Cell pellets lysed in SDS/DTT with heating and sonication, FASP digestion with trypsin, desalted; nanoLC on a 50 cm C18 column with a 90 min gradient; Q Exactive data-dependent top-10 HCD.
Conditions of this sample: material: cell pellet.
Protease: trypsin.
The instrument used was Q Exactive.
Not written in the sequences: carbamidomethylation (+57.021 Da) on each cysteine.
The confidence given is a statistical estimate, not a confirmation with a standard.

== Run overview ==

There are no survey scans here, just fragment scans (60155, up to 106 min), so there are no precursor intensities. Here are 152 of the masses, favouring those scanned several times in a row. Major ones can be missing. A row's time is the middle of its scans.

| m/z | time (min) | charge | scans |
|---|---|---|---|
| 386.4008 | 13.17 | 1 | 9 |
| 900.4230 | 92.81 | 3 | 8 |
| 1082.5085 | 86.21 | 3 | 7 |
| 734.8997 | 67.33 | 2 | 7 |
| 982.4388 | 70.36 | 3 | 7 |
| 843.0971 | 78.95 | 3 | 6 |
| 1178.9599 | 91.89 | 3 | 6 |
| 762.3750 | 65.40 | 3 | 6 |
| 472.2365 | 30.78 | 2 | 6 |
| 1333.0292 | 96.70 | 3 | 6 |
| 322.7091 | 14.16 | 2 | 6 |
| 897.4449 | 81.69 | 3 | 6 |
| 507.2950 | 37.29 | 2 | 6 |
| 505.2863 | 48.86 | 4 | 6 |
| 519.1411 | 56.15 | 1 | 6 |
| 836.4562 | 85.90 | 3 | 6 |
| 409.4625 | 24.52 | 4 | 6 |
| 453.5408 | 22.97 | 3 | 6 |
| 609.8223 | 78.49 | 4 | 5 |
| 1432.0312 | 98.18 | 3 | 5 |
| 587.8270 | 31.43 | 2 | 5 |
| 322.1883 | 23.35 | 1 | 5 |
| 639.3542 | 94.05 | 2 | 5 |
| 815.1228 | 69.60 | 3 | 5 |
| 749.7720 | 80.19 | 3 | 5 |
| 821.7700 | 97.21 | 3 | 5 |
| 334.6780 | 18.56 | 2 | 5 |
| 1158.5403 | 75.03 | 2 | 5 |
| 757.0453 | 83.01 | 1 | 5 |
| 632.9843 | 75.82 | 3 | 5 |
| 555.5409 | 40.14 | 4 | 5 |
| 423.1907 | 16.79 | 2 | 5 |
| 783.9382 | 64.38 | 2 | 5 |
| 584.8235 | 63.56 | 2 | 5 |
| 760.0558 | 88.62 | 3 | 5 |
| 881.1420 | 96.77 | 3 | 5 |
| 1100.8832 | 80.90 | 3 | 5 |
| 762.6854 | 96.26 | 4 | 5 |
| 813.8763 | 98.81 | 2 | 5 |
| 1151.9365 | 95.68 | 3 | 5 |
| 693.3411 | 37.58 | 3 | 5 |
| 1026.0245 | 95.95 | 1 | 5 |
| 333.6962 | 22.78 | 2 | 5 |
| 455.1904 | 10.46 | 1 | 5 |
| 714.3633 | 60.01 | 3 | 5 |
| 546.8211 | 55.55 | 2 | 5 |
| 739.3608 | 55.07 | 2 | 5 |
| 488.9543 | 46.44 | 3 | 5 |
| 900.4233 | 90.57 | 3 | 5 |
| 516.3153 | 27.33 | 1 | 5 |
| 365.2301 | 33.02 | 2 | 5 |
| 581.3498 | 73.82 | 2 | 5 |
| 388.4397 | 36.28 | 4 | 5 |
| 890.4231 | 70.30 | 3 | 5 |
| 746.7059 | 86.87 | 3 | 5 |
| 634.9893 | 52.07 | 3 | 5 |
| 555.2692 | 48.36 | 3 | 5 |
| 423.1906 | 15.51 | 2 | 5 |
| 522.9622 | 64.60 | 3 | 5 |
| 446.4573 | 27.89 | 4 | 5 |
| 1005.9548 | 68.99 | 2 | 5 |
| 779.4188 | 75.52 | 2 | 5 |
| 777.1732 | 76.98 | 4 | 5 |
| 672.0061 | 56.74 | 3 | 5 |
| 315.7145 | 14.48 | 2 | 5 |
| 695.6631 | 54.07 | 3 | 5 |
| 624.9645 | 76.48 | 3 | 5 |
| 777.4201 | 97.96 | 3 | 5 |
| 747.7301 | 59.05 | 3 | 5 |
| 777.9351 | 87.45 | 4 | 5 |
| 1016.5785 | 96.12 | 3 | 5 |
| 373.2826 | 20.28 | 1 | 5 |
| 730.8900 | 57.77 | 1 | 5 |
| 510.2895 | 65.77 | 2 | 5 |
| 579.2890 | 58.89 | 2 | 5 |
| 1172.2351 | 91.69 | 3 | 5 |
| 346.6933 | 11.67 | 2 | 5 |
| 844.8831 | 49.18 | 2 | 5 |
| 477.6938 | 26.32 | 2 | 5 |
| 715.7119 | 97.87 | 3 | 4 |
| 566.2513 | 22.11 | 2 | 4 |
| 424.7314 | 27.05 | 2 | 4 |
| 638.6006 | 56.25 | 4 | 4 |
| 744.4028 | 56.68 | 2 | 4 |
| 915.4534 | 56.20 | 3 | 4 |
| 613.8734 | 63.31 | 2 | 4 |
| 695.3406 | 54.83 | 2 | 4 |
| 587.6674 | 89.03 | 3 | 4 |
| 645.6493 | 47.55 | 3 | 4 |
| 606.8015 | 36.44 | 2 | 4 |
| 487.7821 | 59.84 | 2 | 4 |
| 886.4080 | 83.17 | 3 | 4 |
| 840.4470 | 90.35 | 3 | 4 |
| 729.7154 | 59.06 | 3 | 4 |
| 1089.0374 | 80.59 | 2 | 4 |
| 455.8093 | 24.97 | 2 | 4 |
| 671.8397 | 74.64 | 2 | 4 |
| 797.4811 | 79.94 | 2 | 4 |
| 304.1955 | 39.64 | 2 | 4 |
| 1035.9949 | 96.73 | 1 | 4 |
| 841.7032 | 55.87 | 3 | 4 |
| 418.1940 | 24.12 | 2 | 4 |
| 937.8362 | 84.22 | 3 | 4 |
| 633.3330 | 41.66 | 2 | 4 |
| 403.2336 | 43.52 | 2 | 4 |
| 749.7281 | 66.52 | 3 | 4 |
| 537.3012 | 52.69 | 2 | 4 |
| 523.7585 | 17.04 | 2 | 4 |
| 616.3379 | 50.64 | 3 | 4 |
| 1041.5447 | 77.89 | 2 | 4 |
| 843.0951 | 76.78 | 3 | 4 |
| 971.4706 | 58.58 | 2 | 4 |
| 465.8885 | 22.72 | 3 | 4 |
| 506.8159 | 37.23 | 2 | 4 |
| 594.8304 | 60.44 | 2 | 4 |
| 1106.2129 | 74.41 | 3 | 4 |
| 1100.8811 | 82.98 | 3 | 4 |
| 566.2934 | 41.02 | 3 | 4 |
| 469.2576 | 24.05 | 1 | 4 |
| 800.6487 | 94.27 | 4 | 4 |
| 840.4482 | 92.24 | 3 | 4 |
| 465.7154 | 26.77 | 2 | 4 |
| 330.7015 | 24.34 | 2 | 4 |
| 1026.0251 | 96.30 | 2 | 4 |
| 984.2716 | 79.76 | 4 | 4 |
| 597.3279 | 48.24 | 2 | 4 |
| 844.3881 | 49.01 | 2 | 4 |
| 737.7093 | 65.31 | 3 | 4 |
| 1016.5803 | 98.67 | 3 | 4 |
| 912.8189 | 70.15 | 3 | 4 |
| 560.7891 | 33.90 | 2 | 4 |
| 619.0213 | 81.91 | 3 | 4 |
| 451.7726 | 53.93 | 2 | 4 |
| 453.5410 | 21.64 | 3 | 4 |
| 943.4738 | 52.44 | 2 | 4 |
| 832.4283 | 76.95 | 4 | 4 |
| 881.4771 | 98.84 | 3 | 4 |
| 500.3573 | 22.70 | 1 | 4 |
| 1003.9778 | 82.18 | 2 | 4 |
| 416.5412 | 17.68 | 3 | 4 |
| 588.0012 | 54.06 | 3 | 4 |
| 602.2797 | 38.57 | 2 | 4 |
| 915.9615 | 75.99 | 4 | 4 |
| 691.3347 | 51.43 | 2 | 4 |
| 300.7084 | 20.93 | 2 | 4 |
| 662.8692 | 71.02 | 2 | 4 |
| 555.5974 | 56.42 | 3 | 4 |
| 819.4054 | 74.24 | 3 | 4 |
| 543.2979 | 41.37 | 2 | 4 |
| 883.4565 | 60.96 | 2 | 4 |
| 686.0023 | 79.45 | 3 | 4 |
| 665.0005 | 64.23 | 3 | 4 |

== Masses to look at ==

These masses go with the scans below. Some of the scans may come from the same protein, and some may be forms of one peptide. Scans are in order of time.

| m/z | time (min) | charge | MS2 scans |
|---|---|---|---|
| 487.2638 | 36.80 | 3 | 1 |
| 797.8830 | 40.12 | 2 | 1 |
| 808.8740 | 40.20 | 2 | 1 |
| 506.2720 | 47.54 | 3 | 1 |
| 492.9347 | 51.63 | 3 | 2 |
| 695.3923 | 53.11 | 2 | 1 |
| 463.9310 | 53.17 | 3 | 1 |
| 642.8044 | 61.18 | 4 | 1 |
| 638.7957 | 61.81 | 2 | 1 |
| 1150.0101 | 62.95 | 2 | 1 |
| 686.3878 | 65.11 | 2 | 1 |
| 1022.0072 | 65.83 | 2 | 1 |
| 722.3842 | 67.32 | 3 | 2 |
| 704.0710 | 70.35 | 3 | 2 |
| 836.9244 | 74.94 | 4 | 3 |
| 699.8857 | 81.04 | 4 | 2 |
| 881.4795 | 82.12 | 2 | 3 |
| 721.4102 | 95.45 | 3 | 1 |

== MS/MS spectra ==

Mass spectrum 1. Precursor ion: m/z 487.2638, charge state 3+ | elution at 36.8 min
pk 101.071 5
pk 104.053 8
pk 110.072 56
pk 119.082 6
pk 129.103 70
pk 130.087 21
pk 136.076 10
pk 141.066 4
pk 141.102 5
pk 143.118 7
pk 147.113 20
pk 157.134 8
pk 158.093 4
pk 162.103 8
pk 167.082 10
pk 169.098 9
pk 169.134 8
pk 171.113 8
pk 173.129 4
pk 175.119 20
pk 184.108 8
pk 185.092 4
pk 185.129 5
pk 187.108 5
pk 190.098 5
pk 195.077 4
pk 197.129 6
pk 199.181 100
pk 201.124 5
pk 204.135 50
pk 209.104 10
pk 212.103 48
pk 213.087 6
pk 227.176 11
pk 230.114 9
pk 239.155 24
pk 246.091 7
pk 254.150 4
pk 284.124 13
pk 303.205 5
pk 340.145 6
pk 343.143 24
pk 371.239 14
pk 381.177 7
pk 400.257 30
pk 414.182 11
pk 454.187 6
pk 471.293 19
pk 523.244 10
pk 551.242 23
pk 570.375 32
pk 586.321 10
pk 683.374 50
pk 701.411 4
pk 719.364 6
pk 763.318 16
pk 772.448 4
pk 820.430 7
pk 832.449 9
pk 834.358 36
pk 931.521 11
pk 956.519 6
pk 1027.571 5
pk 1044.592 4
Putative peptide: LIPNMAHPDAPVGK, near certain
Source protein: Serine--tRNA ligase (serS, A0A0B7GRK3, Treponema phagedenis)
Peak labels:
104.053  imm(M)
110.072  imm(H)
129.103  y(1)-18
130.087  y(1)-17
141.102  int AP-28
147.113  y(1)
169.098  int AP
169.134  int PV-28
184.108  int PN-28
185.092  int PD-28
187.108  y(2)-17
197.129  int PV
199.181  a(2)
204.135  y(2)
209.104  int AH
212.103  int PN
213.087  int PD
227.176  b(2)
246.091  int NM
254.150  int PVG
284.124  int PDA
303.205  y(3)
340.145  int MAH
343.143  int PNM
381.177  int PDAP
400.257  y(4)
414.182  int PNMA
454.187  int NMAH
471.293  y(5)
551.242  int PNMAH
586.321  y(6)
683.374  y(7)
820.430  y(8)

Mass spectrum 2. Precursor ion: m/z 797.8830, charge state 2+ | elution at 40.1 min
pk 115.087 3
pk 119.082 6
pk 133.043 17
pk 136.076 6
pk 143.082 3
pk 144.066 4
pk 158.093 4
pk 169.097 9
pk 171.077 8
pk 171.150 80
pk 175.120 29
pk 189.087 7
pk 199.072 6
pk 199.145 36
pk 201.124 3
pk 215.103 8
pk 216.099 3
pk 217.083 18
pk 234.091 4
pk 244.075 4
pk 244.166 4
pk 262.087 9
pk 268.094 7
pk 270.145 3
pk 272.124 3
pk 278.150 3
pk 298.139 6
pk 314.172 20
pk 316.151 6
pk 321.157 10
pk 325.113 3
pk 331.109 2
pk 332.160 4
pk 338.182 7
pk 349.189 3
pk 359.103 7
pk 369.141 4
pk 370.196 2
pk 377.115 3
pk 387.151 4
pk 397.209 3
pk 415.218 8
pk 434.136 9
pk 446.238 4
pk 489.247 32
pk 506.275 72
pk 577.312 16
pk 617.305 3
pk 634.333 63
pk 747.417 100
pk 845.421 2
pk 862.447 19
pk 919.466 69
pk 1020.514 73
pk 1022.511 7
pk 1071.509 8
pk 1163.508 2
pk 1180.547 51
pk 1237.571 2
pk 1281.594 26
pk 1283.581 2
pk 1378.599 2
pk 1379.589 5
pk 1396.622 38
Putative peptide: VVDTCTGDLGAPAYR, near certain
Source protein: Serine--tRNA ligase (serS, A0A0B7GRK3, Treponema phagedenis)
Peak labels:
133.043  imm(C(cam))
136.076  imm(Y)
158.093  y(1)-17
169.097  int AP
171.150  a(2)
175.120  y(1)
189.087  int DT-28
199.072  int DT-18
199.145  b(2)
215.103  int VD
217.083  int DT
234.091  int TC-28
244.075  int TC-18
262.087  int TC
298.139  int VDT-18
314.172  b(3)
316.151  int VDT
321.157  y(2)-17
332.160  int PAY
338.182  y(2)
359.103  int DTC-18
377.115  int DTC
397.209  b(4)-18
415.218  b(4)
434.136  int CTGD
489.247  y(4)-17
506.275  y(4)
577.312  y(5)
617.305  y(6)-17
634.333  y(6)
747.417  y(7)
845.421  y(8)-17
862.447  y(8)
919.466  y(9)
1020.514  y(10)
1163.508  y(11)-17
1180.547  y(11)
1281.594  y(12)
1378.599  y(13)-18
1379.589  y(13)-17
1396.622  y(13)

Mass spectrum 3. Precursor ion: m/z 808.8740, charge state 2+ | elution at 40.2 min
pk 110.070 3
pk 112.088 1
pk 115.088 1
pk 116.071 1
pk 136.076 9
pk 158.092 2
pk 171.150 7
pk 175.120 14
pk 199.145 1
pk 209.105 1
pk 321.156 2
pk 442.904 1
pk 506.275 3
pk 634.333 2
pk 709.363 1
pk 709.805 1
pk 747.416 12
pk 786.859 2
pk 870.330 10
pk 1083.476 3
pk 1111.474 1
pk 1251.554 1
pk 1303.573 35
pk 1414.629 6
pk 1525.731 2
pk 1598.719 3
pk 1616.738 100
Putative peptide: VVDTCTGDLGAPAYR plus a sodium ion in place of a proton (+21.982 Da), site not determined, toss-up
Source protein: Serine--tRNA ligase (serS, A0A0B7GRK3, Treponema phagedenis), if the peptide is right
Peak labels:
112.088  imm(R-17)
136.076  imm(Y)
158.092  y(1)-17
171.150  a(2)
175.120  y(1)
199.145  b(2)
321.156  y(2)-17
506.275  y(4)
634.333  y(6)
709.805  y(13)^2
747.416  y(7)
870.330  b(8)
1083.476  a(11)
1111.474  b(11)
1303.573  y(12)
1616.738  precursor

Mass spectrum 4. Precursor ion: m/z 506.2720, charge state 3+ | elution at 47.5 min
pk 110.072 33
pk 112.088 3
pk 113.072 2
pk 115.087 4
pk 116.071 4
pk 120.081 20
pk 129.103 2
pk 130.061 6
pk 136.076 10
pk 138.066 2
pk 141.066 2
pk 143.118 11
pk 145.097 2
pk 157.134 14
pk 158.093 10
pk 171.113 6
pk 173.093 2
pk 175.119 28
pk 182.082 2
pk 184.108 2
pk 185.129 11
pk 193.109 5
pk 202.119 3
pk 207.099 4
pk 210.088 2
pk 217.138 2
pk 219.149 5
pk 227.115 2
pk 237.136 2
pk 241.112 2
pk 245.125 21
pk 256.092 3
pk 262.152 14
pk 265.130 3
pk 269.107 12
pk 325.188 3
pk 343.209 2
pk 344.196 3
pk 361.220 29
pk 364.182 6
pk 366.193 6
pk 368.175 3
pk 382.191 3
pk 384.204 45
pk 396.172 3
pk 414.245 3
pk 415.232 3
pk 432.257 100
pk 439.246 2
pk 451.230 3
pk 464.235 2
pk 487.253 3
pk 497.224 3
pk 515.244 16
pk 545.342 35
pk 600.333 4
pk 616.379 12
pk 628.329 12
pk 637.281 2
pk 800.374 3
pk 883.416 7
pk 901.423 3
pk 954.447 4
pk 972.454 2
Putative peptide: FVHMLN[Deamidated]GTAIAVSR, very likely
Source protein: Serine--tRNA ligase (serS, A0A0B7GRK3, Treponema phagedenis)
Peak labels:
110.072  imm(H)
112.088  imm(R-17)
120.081  imm(F)
143.118  int AV-28
145.097  int TA-28
157.134  int AI-28
158.093  y(1)-17
171.113  int AV
173.093  int TA
175.119  y(1)
185.129  int AI
219.149  a(2)
237.136  int VH
241.112  int HM-28
245.125  y(2)-17
262.152  y(2)
269.107  int HM
343.209  y(3)-18
344.196  y(3)-17
361.220  y(3)
366.193  b(3)-18
368.175  int VHM
382.191  int HML
384.204  b(3)
414.245  y(4)-18
415.232  y(4)-17
432.257  y(4)
487.253  a(4)
515.244  b(4)
545.342  y(5)
600.333  a(5)
616.379  y(6)
628.329  b(5)
800.374  b(7)
883.416  b(8)-18
901.423  b(8)
954.447  b(9)-18
972.454  b(9)

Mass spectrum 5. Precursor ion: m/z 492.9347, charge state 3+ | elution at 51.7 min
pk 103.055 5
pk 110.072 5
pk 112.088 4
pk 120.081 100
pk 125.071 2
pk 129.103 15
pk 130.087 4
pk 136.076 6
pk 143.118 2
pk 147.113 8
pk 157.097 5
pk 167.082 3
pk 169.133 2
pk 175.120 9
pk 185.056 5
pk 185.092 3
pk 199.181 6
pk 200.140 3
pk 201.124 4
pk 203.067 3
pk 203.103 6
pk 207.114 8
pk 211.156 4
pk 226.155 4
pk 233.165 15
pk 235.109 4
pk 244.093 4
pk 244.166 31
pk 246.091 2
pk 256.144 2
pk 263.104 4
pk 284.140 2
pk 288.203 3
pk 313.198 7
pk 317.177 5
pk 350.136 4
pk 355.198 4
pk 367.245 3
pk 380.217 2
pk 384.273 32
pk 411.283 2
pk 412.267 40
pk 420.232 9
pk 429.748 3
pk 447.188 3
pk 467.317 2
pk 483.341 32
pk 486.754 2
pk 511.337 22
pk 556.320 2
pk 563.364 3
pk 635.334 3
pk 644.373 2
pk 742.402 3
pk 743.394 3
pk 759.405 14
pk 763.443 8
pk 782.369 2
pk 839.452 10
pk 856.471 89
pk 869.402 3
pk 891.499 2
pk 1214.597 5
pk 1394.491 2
Putative peptide: RVGVVPSFDFEPK, near certain
Source protein: Serine--tRNA ligase (serS, A0A0B7GRK3, Treponema phagedenis)
Peak labels:
112.088  imm(R-17)
120.081  imm(F)
129.103  y(1)-18
130.087  y(1)-17
147.113  y(1)
226.155  y(2)-18
244.166  y(2)
313.198  b(3)
350.136  int SFD
355.198  y(3)-18
384.273  a(4)
412.267  b(4)
447.188  int PSFD
483.341  a(5)
511.337  b(5)
782.369  y(6)
869.402  y(7)

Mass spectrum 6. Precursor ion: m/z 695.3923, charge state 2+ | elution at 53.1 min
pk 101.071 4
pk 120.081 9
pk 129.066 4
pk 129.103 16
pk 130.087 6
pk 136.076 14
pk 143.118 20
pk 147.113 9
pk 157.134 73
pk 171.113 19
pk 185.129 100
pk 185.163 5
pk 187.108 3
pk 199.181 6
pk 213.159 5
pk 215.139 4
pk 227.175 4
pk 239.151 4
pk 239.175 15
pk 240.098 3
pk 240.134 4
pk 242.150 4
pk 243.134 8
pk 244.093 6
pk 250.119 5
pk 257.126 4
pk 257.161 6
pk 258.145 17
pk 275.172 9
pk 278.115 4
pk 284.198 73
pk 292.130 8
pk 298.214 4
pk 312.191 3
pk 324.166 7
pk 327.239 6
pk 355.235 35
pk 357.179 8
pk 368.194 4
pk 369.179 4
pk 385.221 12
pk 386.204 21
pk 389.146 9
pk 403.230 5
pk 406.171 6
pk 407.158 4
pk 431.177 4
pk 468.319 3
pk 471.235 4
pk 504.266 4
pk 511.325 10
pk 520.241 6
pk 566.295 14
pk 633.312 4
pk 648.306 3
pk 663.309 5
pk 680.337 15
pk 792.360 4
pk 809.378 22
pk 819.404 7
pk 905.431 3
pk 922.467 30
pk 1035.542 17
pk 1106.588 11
Putative peptide: ALVAIIENYQQK, near certain
Source protein: Serine--tRNA ligase (serS, A0A0B7GRK3, Treponema phagedenis)
Peak labels:
101.071  imm(Q)
129.103  y(1)-18
130.087  y(1)-17
136.076  imm(Y)
143.118  int VA-28
147.113  y(1)
157.134  a(2)
171.113  int VA
185.129  b(2)
185.163  int LV-28
199.181  int II-28
213.159  int LV
215.139  int IE-28
227.175  int II
243.134  int IE
244.093  int EN
250.119  int NY-28
257.126  int QQ
257.161  y(2)-18
258.145  y(2)-17
275.172  y(2)
278.115  int NY
284.198  b(3)
292.130  int YQ
298.214  int AII
327.239  a(4)
355.235  b(4)
357.179  int IEN
385.221  y(3)-18
386.204  y(3)-17
389.146  int ENY-18
403.230  y(3)
406.171  int NYQ
407.158  int ENY
468.319  b(5)
520.241  int IENY
566.295  y(4)
663.309  y(5)-17
680.337  y(5)
792.360  y(6)-17
809.378  y(6)
905.431  y(7)-17
922.467  y(7)
1035.542  y(8)
1106.588  y(9)

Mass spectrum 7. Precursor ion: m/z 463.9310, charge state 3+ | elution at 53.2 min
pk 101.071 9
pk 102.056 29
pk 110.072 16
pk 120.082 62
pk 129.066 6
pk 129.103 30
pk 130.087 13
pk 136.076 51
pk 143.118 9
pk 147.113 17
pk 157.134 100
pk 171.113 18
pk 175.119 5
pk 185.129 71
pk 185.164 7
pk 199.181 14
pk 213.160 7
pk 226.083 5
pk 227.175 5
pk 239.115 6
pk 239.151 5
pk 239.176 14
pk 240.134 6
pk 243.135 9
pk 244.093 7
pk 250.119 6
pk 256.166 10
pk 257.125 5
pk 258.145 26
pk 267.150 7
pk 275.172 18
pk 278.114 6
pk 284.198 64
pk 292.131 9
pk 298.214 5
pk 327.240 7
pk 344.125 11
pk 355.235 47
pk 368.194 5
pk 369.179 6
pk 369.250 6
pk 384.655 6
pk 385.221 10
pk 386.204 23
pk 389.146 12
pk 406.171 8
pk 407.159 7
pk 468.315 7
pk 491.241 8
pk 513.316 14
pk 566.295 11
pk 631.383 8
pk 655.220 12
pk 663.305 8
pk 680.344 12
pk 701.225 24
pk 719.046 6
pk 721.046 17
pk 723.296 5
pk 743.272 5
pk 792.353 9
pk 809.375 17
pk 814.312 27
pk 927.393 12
The same neutral mass as scan 6, in a different charge state and at about the same time. The peaks in common include that scan's b(3), b(4), b(5), y(1), y(2), y(4), y(5) and y(6).
Putative peptide: ALVAIIENYQQK, near certain
Source protein: Serine--tRNA ligase (serS, A0A0B7GRK3, Treponema phagedenis)
Peak labels:
101.071  imm(Q)
102.056  imm(E)
129.103  y(1)-18
130.087  y(1)-17
136.076  imm(Y)
143.118  int VA-28
147.113  y(1)
157.134  a(2)
171.113  int VA
185.129  b(2)
185.164  int LV-28
199.181  int II-28
213.160  int LV
226.083  int EN-18
227.175  int II
243.135  int IE
244.093  int EN
250.119  int NY-28
257.125  int QQ
258.145  y(2)-17
275.172  y(2)
278.114  int NY
284.198  b(3)
292.131  int YQ
298.214  int AII
327.240  a(4)
355.235  b(4)
385.221  y(3)-18
386.204  y(3)-17
389.146  int ENY-18
406.171  int NYQ
407.159  int ENY
468.315  b(5)
566.295  y(4)
680.344  y(5)
792.353  y(6)-17
809.375  y(6)

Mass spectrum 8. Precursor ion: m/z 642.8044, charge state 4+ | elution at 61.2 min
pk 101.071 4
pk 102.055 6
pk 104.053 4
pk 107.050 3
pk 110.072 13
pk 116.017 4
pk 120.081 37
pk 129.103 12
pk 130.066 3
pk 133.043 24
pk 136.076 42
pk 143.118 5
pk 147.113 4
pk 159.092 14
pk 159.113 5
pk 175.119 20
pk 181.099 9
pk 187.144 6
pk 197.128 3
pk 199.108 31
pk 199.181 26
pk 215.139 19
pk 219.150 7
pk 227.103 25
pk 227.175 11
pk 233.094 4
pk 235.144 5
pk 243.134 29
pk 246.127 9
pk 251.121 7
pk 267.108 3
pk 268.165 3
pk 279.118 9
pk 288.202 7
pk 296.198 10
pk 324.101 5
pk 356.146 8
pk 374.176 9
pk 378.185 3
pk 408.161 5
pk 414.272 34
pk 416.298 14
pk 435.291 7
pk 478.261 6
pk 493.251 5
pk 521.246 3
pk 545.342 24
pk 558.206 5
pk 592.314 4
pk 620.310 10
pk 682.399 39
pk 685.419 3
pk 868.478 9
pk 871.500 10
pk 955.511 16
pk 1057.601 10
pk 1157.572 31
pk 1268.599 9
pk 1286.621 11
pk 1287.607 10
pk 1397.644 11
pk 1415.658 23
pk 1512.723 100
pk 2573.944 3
Putative peptide: LEMFVYCLPEESDSWHEKLR, near certain
Source protein: Serine--tRNA ligase (serS, A0A0B7GRK3, Treponema phagedenis)
Peak labels:
102.055  imm(E)
104.053  imm(M)
110.072  imm(H)
120.081  imm(F)
133.043  imm(C(cam))
136.076  imm(Y)
159.092  imm(W)
175.119  y(1)
199.108  int PE-28
215.139  a(2)
227.103  int PE
243.134  b(2)
251.121  int MF-28
267.108  int HE
279.118  int MF
288.202  y(2)
324.101  int YC
356.146  int PEE
374.176  b(3)
378.185  int MFV
408.161  int EMF
416.298  y(3)
478.261  y(7)^2
493.251  a(4)
521.246  b(4)
545.342  y(4)
558.206  int PEESD
592.314  a(5)
620.310  b(5)
682.399  y(5)
868.478  y(6)
955.511  y(7)
1157.572  y(9)
1268.599  y(10)-18
1286.621  y(10)
1397.644  y(11)-18
1415.658  y(11)
1512.723  y(12)

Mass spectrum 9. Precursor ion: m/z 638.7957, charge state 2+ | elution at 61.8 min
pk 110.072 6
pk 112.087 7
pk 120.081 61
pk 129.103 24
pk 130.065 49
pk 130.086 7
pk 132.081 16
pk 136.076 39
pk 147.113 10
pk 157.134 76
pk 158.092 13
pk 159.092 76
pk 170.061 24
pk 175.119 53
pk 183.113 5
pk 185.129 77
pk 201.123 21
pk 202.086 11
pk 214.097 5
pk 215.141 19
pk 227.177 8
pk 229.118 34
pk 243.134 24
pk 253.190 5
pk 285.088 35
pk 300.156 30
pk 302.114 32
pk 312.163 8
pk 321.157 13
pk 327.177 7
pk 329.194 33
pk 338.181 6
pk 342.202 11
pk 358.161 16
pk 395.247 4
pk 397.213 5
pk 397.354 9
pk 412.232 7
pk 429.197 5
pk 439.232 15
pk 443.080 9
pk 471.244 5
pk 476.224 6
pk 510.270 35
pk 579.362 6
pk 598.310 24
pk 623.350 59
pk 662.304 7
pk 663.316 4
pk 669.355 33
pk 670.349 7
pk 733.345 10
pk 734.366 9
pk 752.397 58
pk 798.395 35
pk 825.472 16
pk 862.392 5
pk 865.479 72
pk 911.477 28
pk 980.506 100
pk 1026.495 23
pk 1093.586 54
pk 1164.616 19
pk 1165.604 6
Putative peptide: WDLEAWM[Oxidation]PGR, near certain
Source protein: Serine--tRNA ligase (serS, A0A0B7GRK3, Treponema phagedenis)
Peak labels:
112.087  imm(R-17)
158.092  y(1)-17
159.092  imm(W)
175.119  y(1)
302.114  b(2)
312.163  y(3)-17
329.194  y(3)
412.232  y(4)-64
476.224  y(4)
598.310  y(5)-64
662.304  y(5)
733.345  y(6)
798.395  y(7)-64
862.392  y(7)
911.477  y(8)-64
1026.495  y(9)-64
Likely co-fragmented peptide: LALDLEIATYR [z=2] - b(2) 185.129, y(2) 338.181, y(3) 439.232, y(4) 510.270, y(5) 623.350, y(6) 752.397, y(7) 865.479, y(8) 980.506, y(9) 1093.586

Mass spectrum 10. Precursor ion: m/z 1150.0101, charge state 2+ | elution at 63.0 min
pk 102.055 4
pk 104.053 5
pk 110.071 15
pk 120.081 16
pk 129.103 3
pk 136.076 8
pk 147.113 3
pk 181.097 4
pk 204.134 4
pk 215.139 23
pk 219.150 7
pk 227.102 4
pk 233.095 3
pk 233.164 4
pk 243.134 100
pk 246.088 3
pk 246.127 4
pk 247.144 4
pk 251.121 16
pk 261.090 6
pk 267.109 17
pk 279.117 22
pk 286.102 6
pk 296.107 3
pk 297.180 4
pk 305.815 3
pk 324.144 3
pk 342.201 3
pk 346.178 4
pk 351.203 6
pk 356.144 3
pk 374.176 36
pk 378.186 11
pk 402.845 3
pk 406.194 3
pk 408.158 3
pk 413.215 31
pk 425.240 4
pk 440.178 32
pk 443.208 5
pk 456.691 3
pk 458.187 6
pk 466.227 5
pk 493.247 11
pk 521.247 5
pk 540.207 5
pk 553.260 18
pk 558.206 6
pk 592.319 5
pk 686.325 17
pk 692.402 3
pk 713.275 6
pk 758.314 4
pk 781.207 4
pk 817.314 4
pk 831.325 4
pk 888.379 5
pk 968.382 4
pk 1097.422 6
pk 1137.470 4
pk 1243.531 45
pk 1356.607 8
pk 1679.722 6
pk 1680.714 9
Relative to scan 8, the neutral mass is about 269.18 Da lighter. Recurring here: scan 8's b(2), b(3) and b(4). Moved by the same mass: scan 8's y(3) to 147.113 (y(1) here), y(5) to 413.215 (y(3) here), y(7) to 686.325 (y(5) here), y(9) to 888.379 (y(7) here), y(12) to 1243.531 (y(10) here).
Putative peptide: LEMFVYCLPEESDSWHEK, near certain
Source protein: Serine--tRNA ligase (serS, A0A0B7GRK3, Treponema phagedenis)
Peak labels:
102.055  imm(E)
104.053  imm(M)
110.071  imm(H)
120.081  imm(F)
129.103  y(1)-18
136.076  imm(Y)
147.113  y(1)
215.139  a(2)
219.150  int FV-28
227.102  int PE
233.095  int EM-28
243.134  b(2)
247.144  int FV
251.121  int MF-28
261.090  int EM
267.109  int HE
279.117  int MF
324.144  int WH
346.178  a(3)
356.144  int PEE
374.176  b(3)
378.186  int MFV
408.158  int EMF
413.215  y(3)
493.247  a(4)
521.247  b(4)
558.206  int PEESD
686.325  y(5)
888.379  y(7)
1243.531  y(10)
1356.607  y(11)

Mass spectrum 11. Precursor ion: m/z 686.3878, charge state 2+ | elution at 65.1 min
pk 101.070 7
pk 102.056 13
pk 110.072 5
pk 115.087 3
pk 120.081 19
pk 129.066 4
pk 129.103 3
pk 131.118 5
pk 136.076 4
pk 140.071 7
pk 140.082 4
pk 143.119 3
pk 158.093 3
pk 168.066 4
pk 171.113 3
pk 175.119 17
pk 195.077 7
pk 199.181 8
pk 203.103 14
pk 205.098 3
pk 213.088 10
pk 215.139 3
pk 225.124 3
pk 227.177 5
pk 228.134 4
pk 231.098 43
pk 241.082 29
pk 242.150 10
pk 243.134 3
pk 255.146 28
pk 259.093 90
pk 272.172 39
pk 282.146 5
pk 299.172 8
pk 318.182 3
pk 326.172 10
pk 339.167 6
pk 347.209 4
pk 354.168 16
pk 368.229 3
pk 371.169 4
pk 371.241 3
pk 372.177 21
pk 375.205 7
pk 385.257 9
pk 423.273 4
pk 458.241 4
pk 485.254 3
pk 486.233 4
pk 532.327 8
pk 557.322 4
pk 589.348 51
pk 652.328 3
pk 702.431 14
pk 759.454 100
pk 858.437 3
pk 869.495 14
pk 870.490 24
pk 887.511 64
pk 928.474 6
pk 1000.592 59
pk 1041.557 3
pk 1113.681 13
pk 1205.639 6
Putative peptide: EEILQGIGFIPR, near certain
Source protein: Serine--tRNA ligase (serS, A0A0B7GRK3, Treponema phagedenis)
Peak labels:
101.070  imm(Q)
102.056  a(1)
120.081  imm(F)
143.119  int GI-28
158.093  y(1)-17
171.113  int GI
175.119  y(1)
199.181  int IL-28
205.098  int GF
215.139  int EI-28
225.124  int EI-18
227.177  int IL
228.134  int GIG
231.098  a(2)
241.082  b(2)-18
242.150  int LQ
243.134  int EI
255.146  y(2)-17
259.093  b(2)
272.172  y(2)
299.172  int LQG
318.182  int IGF
354.168  b(3)-18
368.229  y(3)-17
372.177  b(3)
375.205  int GIGF
385.257  y(3)
532.327  y(4)
589.348  y(5)
652.328  b(6)-18
702.431  y(6)
759.454  y(7)
870.490  y(8)-17
887.511  y(8)
1000.592  y(9)
1113.681  y(10)

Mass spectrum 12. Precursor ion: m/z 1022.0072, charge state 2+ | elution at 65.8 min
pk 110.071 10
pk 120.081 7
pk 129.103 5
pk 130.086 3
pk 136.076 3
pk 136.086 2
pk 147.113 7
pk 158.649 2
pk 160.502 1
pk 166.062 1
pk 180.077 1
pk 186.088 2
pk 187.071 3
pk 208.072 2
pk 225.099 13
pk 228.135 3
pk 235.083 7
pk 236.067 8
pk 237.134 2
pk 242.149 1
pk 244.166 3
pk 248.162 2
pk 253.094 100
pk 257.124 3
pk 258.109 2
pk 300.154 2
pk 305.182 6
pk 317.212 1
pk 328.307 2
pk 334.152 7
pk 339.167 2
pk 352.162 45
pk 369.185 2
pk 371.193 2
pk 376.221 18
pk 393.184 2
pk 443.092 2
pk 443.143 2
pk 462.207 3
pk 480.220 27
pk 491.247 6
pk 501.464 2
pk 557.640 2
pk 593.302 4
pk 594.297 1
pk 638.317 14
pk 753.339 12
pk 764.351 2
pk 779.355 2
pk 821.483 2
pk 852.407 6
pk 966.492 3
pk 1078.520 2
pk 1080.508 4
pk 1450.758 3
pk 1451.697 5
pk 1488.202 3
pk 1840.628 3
Putative peptide: DHVQLGEALDIVDFDAGTK, near certain
Source protein: Serine--tRNA ligase (serS, A0A0B7GRK3, Treponema phagedenis)
Peak labels:
110.071  imm(H)
120.081  imm(F)
129.103  y(1)-18
130.086  y(1)-17
147.113  y(1)
187.071  int GE
225.099  a(2)
228.135  int VQ
235.083  b(2)-18
237.134  int HV
242.149  int QL
248.162  y(2)
253.094  b(2)
258.109  int GEA
300.154  int LGE
305.182  y(3)
334.152  b(3)-18
352.162  b(3)
371.193  int LGEA
376.221  y(4)
462.207  b(4)-18
480.220  b(4)
491.247  y(5)
593.302  b(5)
638.317  y(6)
753.339  y(7)
779.355  b(7)
852.407  y(8)
1078.520  b(10)
1080.508  y(10)

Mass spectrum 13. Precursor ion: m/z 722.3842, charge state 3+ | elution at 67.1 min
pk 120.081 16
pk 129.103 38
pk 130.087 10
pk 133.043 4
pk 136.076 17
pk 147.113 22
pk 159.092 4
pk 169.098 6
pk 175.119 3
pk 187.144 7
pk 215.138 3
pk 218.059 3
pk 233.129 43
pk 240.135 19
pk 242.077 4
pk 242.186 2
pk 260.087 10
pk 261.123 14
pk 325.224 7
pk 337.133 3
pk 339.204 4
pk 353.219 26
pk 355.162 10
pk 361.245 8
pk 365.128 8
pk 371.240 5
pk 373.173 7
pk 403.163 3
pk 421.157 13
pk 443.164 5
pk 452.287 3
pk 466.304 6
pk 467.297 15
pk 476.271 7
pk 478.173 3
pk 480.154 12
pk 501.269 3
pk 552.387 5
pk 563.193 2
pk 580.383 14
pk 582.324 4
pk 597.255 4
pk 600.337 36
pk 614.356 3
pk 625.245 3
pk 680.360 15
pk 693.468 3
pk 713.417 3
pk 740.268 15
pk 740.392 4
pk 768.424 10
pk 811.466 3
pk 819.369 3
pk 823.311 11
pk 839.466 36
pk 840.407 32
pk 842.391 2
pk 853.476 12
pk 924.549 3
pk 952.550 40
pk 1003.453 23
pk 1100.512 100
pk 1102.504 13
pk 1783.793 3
Putative peptide: DGSIKVPAALIPYCGFDTIK, near certain
Source protein: Serine--tRNA ligase (serS, A0A0B7GRK3, Treponema phagedenis)
Peak labels:
120.081  imm(F)
129.103  y(1)-18
130.087  y(1)-17
133.043  imm(C(cam))
136.076  imm(Y)
147.113  y(1)
169.098  int PA
187.144  int TI-28
215.138  int TI
218.059  int CG
233.129  int PY-28
240.135  int PAA
242.077  b(3)-18
242.186  y(2)-18
260.087  b(3)
261.123  int PY
325.224  int KVP
339.204  int VPAA
353.219  int PAAL
355.162  b(4)-18
361.245  y(3)
365.128  int CGF
373.173  b(4)
421.157  int PYC
466.304  int PAALI
476.271  y(4)
478.173  int PYCG
480.154  int CGFD
501.269  b(5)
582.324  b(6)-18
600.337  b(6)
625.245  int PYCGF
680.360  y(6)
740.268  int PYCGFD
768.424  b(8)
811.466  a(9)
839.466  b(9)
924.549  a(10)
952.550  b(10)
1003.453  y(8)
1100.512  y(9)

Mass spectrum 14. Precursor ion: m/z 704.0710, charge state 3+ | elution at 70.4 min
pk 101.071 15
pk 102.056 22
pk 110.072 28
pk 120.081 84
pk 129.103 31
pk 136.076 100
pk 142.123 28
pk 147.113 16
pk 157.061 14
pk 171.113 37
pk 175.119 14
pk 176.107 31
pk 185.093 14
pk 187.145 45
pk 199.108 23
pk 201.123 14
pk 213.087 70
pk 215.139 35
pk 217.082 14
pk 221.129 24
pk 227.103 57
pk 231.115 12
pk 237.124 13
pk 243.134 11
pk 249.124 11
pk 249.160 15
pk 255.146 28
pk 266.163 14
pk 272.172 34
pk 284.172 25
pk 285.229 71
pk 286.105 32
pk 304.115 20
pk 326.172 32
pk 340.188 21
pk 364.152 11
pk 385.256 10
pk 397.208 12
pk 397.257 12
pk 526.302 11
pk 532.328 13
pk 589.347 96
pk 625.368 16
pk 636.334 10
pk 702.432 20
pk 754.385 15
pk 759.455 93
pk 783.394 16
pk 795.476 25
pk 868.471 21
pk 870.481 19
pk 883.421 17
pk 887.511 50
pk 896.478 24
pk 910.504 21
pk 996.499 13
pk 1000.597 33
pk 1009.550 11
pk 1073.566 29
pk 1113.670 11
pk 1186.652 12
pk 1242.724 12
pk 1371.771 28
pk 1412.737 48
Against scan 11, this peptide measures about 738.43 Da heavier. The peaks in common include scan 11's y(3), y(4), y(5), y(6), y(7), y(8), y(9) and y(10).
Putative peptide: ITPDIAKEEILQGIGFIPR, near certain
Source protein: Serine--tRNA ligase (serS, A0A0B7GRK3, Treponema phagedenis)
Peak labels:
101.071  imm(Q)
102.056  imm(E)
120.081  imm(F)
175.119  y(1)
187.145  a(2)
215.139  b(2)
255.146  y(2)-17
272.172  y(2)
326.172  int PDI
385.256  y(3)
397.208  int PDIA
532.328  y(4)
589.347  y(5)
702.432  y(6)
759.455  y(7)
868.471  b(8)
870.481  y(8)-17
887.511  y(8)
1000.597  y(9)
1113.670  y(10)
1242.724  y(11)
1371.771  y(12)

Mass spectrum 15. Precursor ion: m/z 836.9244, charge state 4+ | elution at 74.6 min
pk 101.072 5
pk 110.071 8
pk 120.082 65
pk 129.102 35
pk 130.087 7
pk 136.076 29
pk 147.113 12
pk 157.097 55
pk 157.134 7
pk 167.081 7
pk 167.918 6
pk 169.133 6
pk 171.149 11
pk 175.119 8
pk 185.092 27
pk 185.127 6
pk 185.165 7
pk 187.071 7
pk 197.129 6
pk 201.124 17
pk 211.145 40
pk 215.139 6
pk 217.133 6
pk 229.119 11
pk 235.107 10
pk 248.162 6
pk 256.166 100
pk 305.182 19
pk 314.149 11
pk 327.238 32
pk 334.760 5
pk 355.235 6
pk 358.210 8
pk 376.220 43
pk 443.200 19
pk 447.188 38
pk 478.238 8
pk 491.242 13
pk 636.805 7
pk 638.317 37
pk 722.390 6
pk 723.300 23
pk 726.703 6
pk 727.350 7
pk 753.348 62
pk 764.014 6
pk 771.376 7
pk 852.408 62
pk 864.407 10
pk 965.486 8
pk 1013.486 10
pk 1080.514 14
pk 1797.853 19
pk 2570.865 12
Relative to scan 12, the neutral mass is about 1301.67 Da heavier. Shared peaks include scan 12's y(2), y(3), y(4), y(5), y(6), y(7), y(8) and y(10).
Putative peptide: VGVVPSFDFEPKDHVQLGEALDIVDFDAGTK, very likely
Source protein: Serine--tRNA ligase (serS, A0A0B7GRK3, Treponema phagedenis)
Peak labels:
101.072  imm(Q)
110.071  imm(H)
120.082  imm(F)
129.102  a(2)
130.087  y(1)-17
147.113  y(1)
157.097  b(2)
157.134  int AL-28
167.081  int PS-18
169.133  int VP-28
185.092  int PS
185.127  int AL
187.071  int GE
197.129  int VP
201.124  int LD-28
229.119  int LD
235.107  int SF
248.162  y(2)
256.166  b(3)
305.182  y(3)
327.238  a(4)
355.235  b(4)
358.210  y(4)-18
376.220  y(4)
447.188  int PSFD
478.238  int PKDH
491.242  y(5)
638.317  y(6)
723.300  int PSFDFE
753.348  y(7)
852.408  y(8)
965.486  y(9)
1013.486  y(19)-17^2
1080.514  y(10)

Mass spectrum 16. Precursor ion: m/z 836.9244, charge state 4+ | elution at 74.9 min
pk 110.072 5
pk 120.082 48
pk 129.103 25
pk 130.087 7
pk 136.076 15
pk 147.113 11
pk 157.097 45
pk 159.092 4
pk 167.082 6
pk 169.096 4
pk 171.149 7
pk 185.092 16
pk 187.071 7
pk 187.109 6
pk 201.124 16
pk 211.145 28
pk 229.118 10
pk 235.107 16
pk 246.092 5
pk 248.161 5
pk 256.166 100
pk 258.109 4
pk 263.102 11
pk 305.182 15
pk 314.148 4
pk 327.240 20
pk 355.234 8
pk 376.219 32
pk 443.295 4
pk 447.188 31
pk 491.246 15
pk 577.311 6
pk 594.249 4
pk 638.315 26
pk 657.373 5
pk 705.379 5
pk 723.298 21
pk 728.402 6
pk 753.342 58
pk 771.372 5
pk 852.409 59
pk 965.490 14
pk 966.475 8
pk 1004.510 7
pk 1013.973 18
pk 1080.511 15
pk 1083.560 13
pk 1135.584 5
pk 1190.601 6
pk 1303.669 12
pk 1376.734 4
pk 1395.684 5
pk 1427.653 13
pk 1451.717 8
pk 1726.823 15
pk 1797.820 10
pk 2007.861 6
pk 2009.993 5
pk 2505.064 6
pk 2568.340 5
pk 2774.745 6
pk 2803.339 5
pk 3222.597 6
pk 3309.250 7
Same precursor as scan 15 and at about the same time. Shared peaks include scan 15's y(3), y(4), y(5), y(6), y(7), y(8), y(9) and y(10).
Putative peptide: VGVVPSFDFEPKDHVQLGEALDIVDFDAGTK, very likely
Source protein: Serine--tRNA ligase (serS, A0A0B7GRK3, Treponema phagedenis)
Peak labels:
110.072  imm(H)
120.082  imm(F)
129.103  a(2)
130.087  y(1)-17
147.113  y(1)
157.097  b(2)
167.082  int PS-18
185.092  int PS
187.071  int GE
201.124  int LD-28
229.118  int LD
235.107  int SF
248.161  y(2)
256.166  b(3)
258.109  int GEA
263.102  int FD
305.182  y(3)
327.240  a(4)
355.234  b(4)
376.219  y(4)
447.188  int PSFD
491.246  y(5)
577.311  int PKDHV
638.315  y(6)
723.298  int PSFDFE
753.342  y(7)
852.409  y(8)
965.490  y(9)
1080.511  y(10)
1190.601  b(22)^2

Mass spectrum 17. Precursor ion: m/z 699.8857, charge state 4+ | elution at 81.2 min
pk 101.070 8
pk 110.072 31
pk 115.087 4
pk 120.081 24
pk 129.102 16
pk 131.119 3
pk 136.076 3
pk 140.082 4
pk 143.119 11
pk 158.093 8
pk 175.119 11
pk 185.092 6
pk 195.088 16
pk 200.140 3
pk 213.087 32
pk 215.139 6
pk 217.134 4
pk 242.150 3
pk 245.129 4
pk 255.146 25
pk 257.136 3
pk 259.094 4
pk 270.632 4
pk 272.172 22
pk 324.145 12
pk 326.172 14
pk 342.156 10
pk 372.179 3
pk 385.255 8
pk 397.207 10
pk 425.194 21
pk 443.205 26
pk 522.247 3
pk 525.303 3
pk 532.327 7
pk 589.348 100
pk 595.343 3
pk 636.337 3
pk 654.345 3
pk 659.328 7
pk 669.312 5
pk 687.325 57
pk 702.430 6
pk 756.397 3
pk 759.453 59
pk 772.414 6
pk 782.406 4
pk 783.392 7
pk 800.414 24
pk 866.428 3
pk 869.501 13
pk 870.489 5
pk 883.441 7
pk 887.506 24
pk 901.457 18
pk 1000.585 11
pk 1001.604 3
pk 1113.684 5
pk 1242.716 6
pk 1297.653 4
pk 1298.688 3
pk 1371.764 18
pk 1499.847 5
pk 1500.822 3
Relative to scan 14, the neutral mass is about 686.32 Da heavier. The peaks in common include that scan's y(5), y(6), y(7), y(8), y(9), y(10), y(11) and y(12). Shifted by that mass: scan 14's b(2) to 901.457 (b(8) here).
Putative peptide: HGFTPFITPDIAKEEILQGIGFIPR, near certain
Source protein: Serine--tRNA ligase (serS, A0A0B7GRK3, Treponema phagedenis)
Peak labels:
101.070  imm(Q)
110.072  imm(H)
120.081  imm(F)
158.093  y(1)-17
175.119  y(1)
185.092  int PD-28
195.088  b(2)
200.140  int AK
213.087  int PD
215.139  int IT
217.134  int PF-28
242.150  int LQ
245.129  int PF
255.146  y(2)-17
259.094  int EE
270.632  b(5)^2
272.172  y(2)
324.145  b(3)-18
326.172  int PDI
342.156  b(3)
372.179  int EEI
385.255  y(3)
397.207  int PDIA
425.194  b(4)-18
443.205  b(4)
522.247  b(5)-18
525.303  int PDIAK
532.327  y(4)
589.348  y(5)
654.345  int PDIAKE
659.328  a(6)
669.312  b(6)-18
687.325  b(6)
702.430  y(6)
759.453  y(7)
772.414  a(7)
782.406  b(7)-18
800.414  b(7)
870.489  y(8)-17
883.441  b(8)-18
887.506  y(8)
901.457  b(8)
1000.585  y(9)
1113.684  y(10)
1242.716  y(11)
1297.653  b(12)
1371.764  y(12)
1499.847  y(13)

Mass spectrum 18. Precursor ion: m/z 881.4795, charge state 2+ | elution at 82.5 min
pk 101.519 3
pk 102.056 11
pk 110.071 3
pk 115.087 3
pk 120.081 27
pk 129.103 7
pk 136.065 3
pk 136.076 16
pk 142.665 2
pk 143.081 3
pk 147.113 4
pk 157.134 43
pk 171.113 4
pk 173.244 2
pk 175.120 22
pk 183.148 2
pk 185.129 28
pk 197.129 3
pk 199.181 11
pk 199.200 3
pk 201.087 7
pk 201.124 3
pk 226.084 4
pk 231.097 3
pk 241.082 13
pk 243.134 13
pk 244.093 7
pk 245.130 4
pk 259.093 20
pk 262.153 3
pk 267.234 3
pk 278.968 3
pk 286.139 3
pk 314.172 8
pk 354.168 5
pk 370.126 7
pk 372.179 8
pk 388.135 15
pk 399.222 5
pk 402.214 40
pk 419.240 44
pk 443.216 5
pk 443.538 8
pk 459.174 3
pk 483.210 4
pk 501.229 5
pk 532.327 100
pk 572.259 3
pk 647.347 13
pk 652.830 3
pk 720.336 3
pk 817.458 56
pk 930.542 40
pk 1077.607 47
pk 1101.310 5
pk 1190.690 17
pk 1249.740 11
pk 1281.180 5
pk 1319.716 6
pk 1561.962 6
Putative peptide: AIEEELFIGLDIPFR, near certain
Source protein: Serine--tRNA ligase (serS, A0A0B7GRK3, Treponema phagedenis)
Peak labels:
102.056  imm(E)
120.081  imm(F)
157.134  a(2)
171.113  int IG
175.120  y(1)
185.129  b(2)
231.097  int EE-28
241.082  int EE-18
243.134  int IE
245.130  int PF
259.093  int EE
286.139  int GLD
314.172  b(3)
354.168  int IEE-18
370.126  int EEE-18
372.179  int IEE
388.135  int EEE
399.222  int IGLD
402.214  y(3)-17
419.240  y(3)
443.216  b(4)
532.327  y(4)
572.259  b(5)
647.347  y(5)
817.458  y(7)
930.542  y(8)
1077.607  y(9)
1190.690  y(10)
1319.716  y(11)

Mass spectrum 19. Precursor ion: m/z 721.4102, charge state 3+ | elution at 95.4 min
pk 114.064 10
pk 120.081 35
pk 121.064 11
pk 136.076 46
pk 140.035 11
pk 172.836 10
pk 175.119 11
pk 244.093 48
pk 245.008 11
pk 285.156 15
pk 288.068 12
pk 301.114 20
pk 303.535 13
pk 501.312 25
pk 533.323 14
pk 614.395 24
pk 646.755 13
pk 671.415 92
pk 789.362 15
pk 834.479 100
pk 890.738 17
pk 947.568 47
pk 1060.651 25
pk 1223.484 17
Putative peptide: NEGVFLEQALILYGLNVLR as its M+1 isotope, near certain
Source protein: Serine--tRNA ligase (serS, A0A0B7GRK3, Treponema phagedenis)
Peak labels:
120.081  imm(F)
136.076  imm(Y)
175.119  y(1)
244.093  b(2)
285.156  int GLN
301.114  b(3)
501.312  y(4)
614.395  y(5)
671.415  y(6)
789.362  b(7)
834.479  y(7)
947.568  y(8)
1060.651  y(9)

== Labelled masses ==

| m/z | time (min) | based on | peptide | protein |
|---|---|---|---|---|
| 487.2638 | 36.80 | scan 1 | LIPNMAHPDAPVGK | serS |
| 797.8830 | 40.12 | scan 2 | VVDTCTGDLGAPAYR | serS |
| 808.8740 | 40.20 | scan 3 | VVDTCTGDLGAPAYR + a sodium ion in place of a proton (+21.982 Da) (site open) (only a guess) | serS, if the peptide is right |
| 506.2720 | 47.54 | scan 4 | FVHMLN[Deamidated]GTAIAVSR | serS |
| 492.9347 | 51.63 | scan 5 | RVGVVPSFDFEPK | serS |
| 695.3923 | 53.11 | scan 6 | ALVAIIENYQQK | serS |
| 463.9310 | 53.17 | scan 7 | ALVAIIENYQQK | serS |
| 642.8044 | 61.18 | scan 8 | LEMFVYCLPEESDSWHEKLR | serS |
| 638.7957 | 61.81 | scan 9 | WDLEAWM[Oxidation]PGR | serS |
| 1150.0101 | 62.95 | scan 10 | LEMFVYCLPEESDSWHEK | serS |
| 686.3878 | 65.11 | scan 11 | EEILQGIGFIPR | serS |
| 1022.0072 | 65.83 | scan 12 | DHVQLGEALDIVDFDAGTK | serS |
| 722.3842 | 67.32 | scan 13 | DGSIKVPAALIPYCGFDTIK | serS |
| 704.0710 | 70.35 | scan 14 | ITPDIAKEEILQGIGFIPR | serS |
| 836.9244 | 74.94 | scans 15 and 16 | VGVVPSFDFEPKDHVQLGEALDIVDFDAGTK | serS |
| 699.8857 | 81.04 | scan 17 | HGFTPFITPDIAKEEILQGIGFIPR | serS |
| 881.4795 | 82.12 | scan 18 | AIEEELFIGLDIPFR | serS |
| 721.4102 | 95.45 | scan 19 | NEGVFLEQALILYGLNVLR as its M+1 isotope | serS |

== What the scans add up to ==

- Scans 1, 2, 4, 5, 6, 7, 8, 9, 10, 11, 12, 13, 14, 15, 16, 17, 18 and 19: 16 peptides of Serine--tRNA ligase (serS, A0A0B7GRK3, Treponema phagedenis). These scans cover residues 105-118, 128-159, 170-188, 190-214, 286-335, 337-346 and 381-426 of its 429 residues. Scan 3 may belong here too.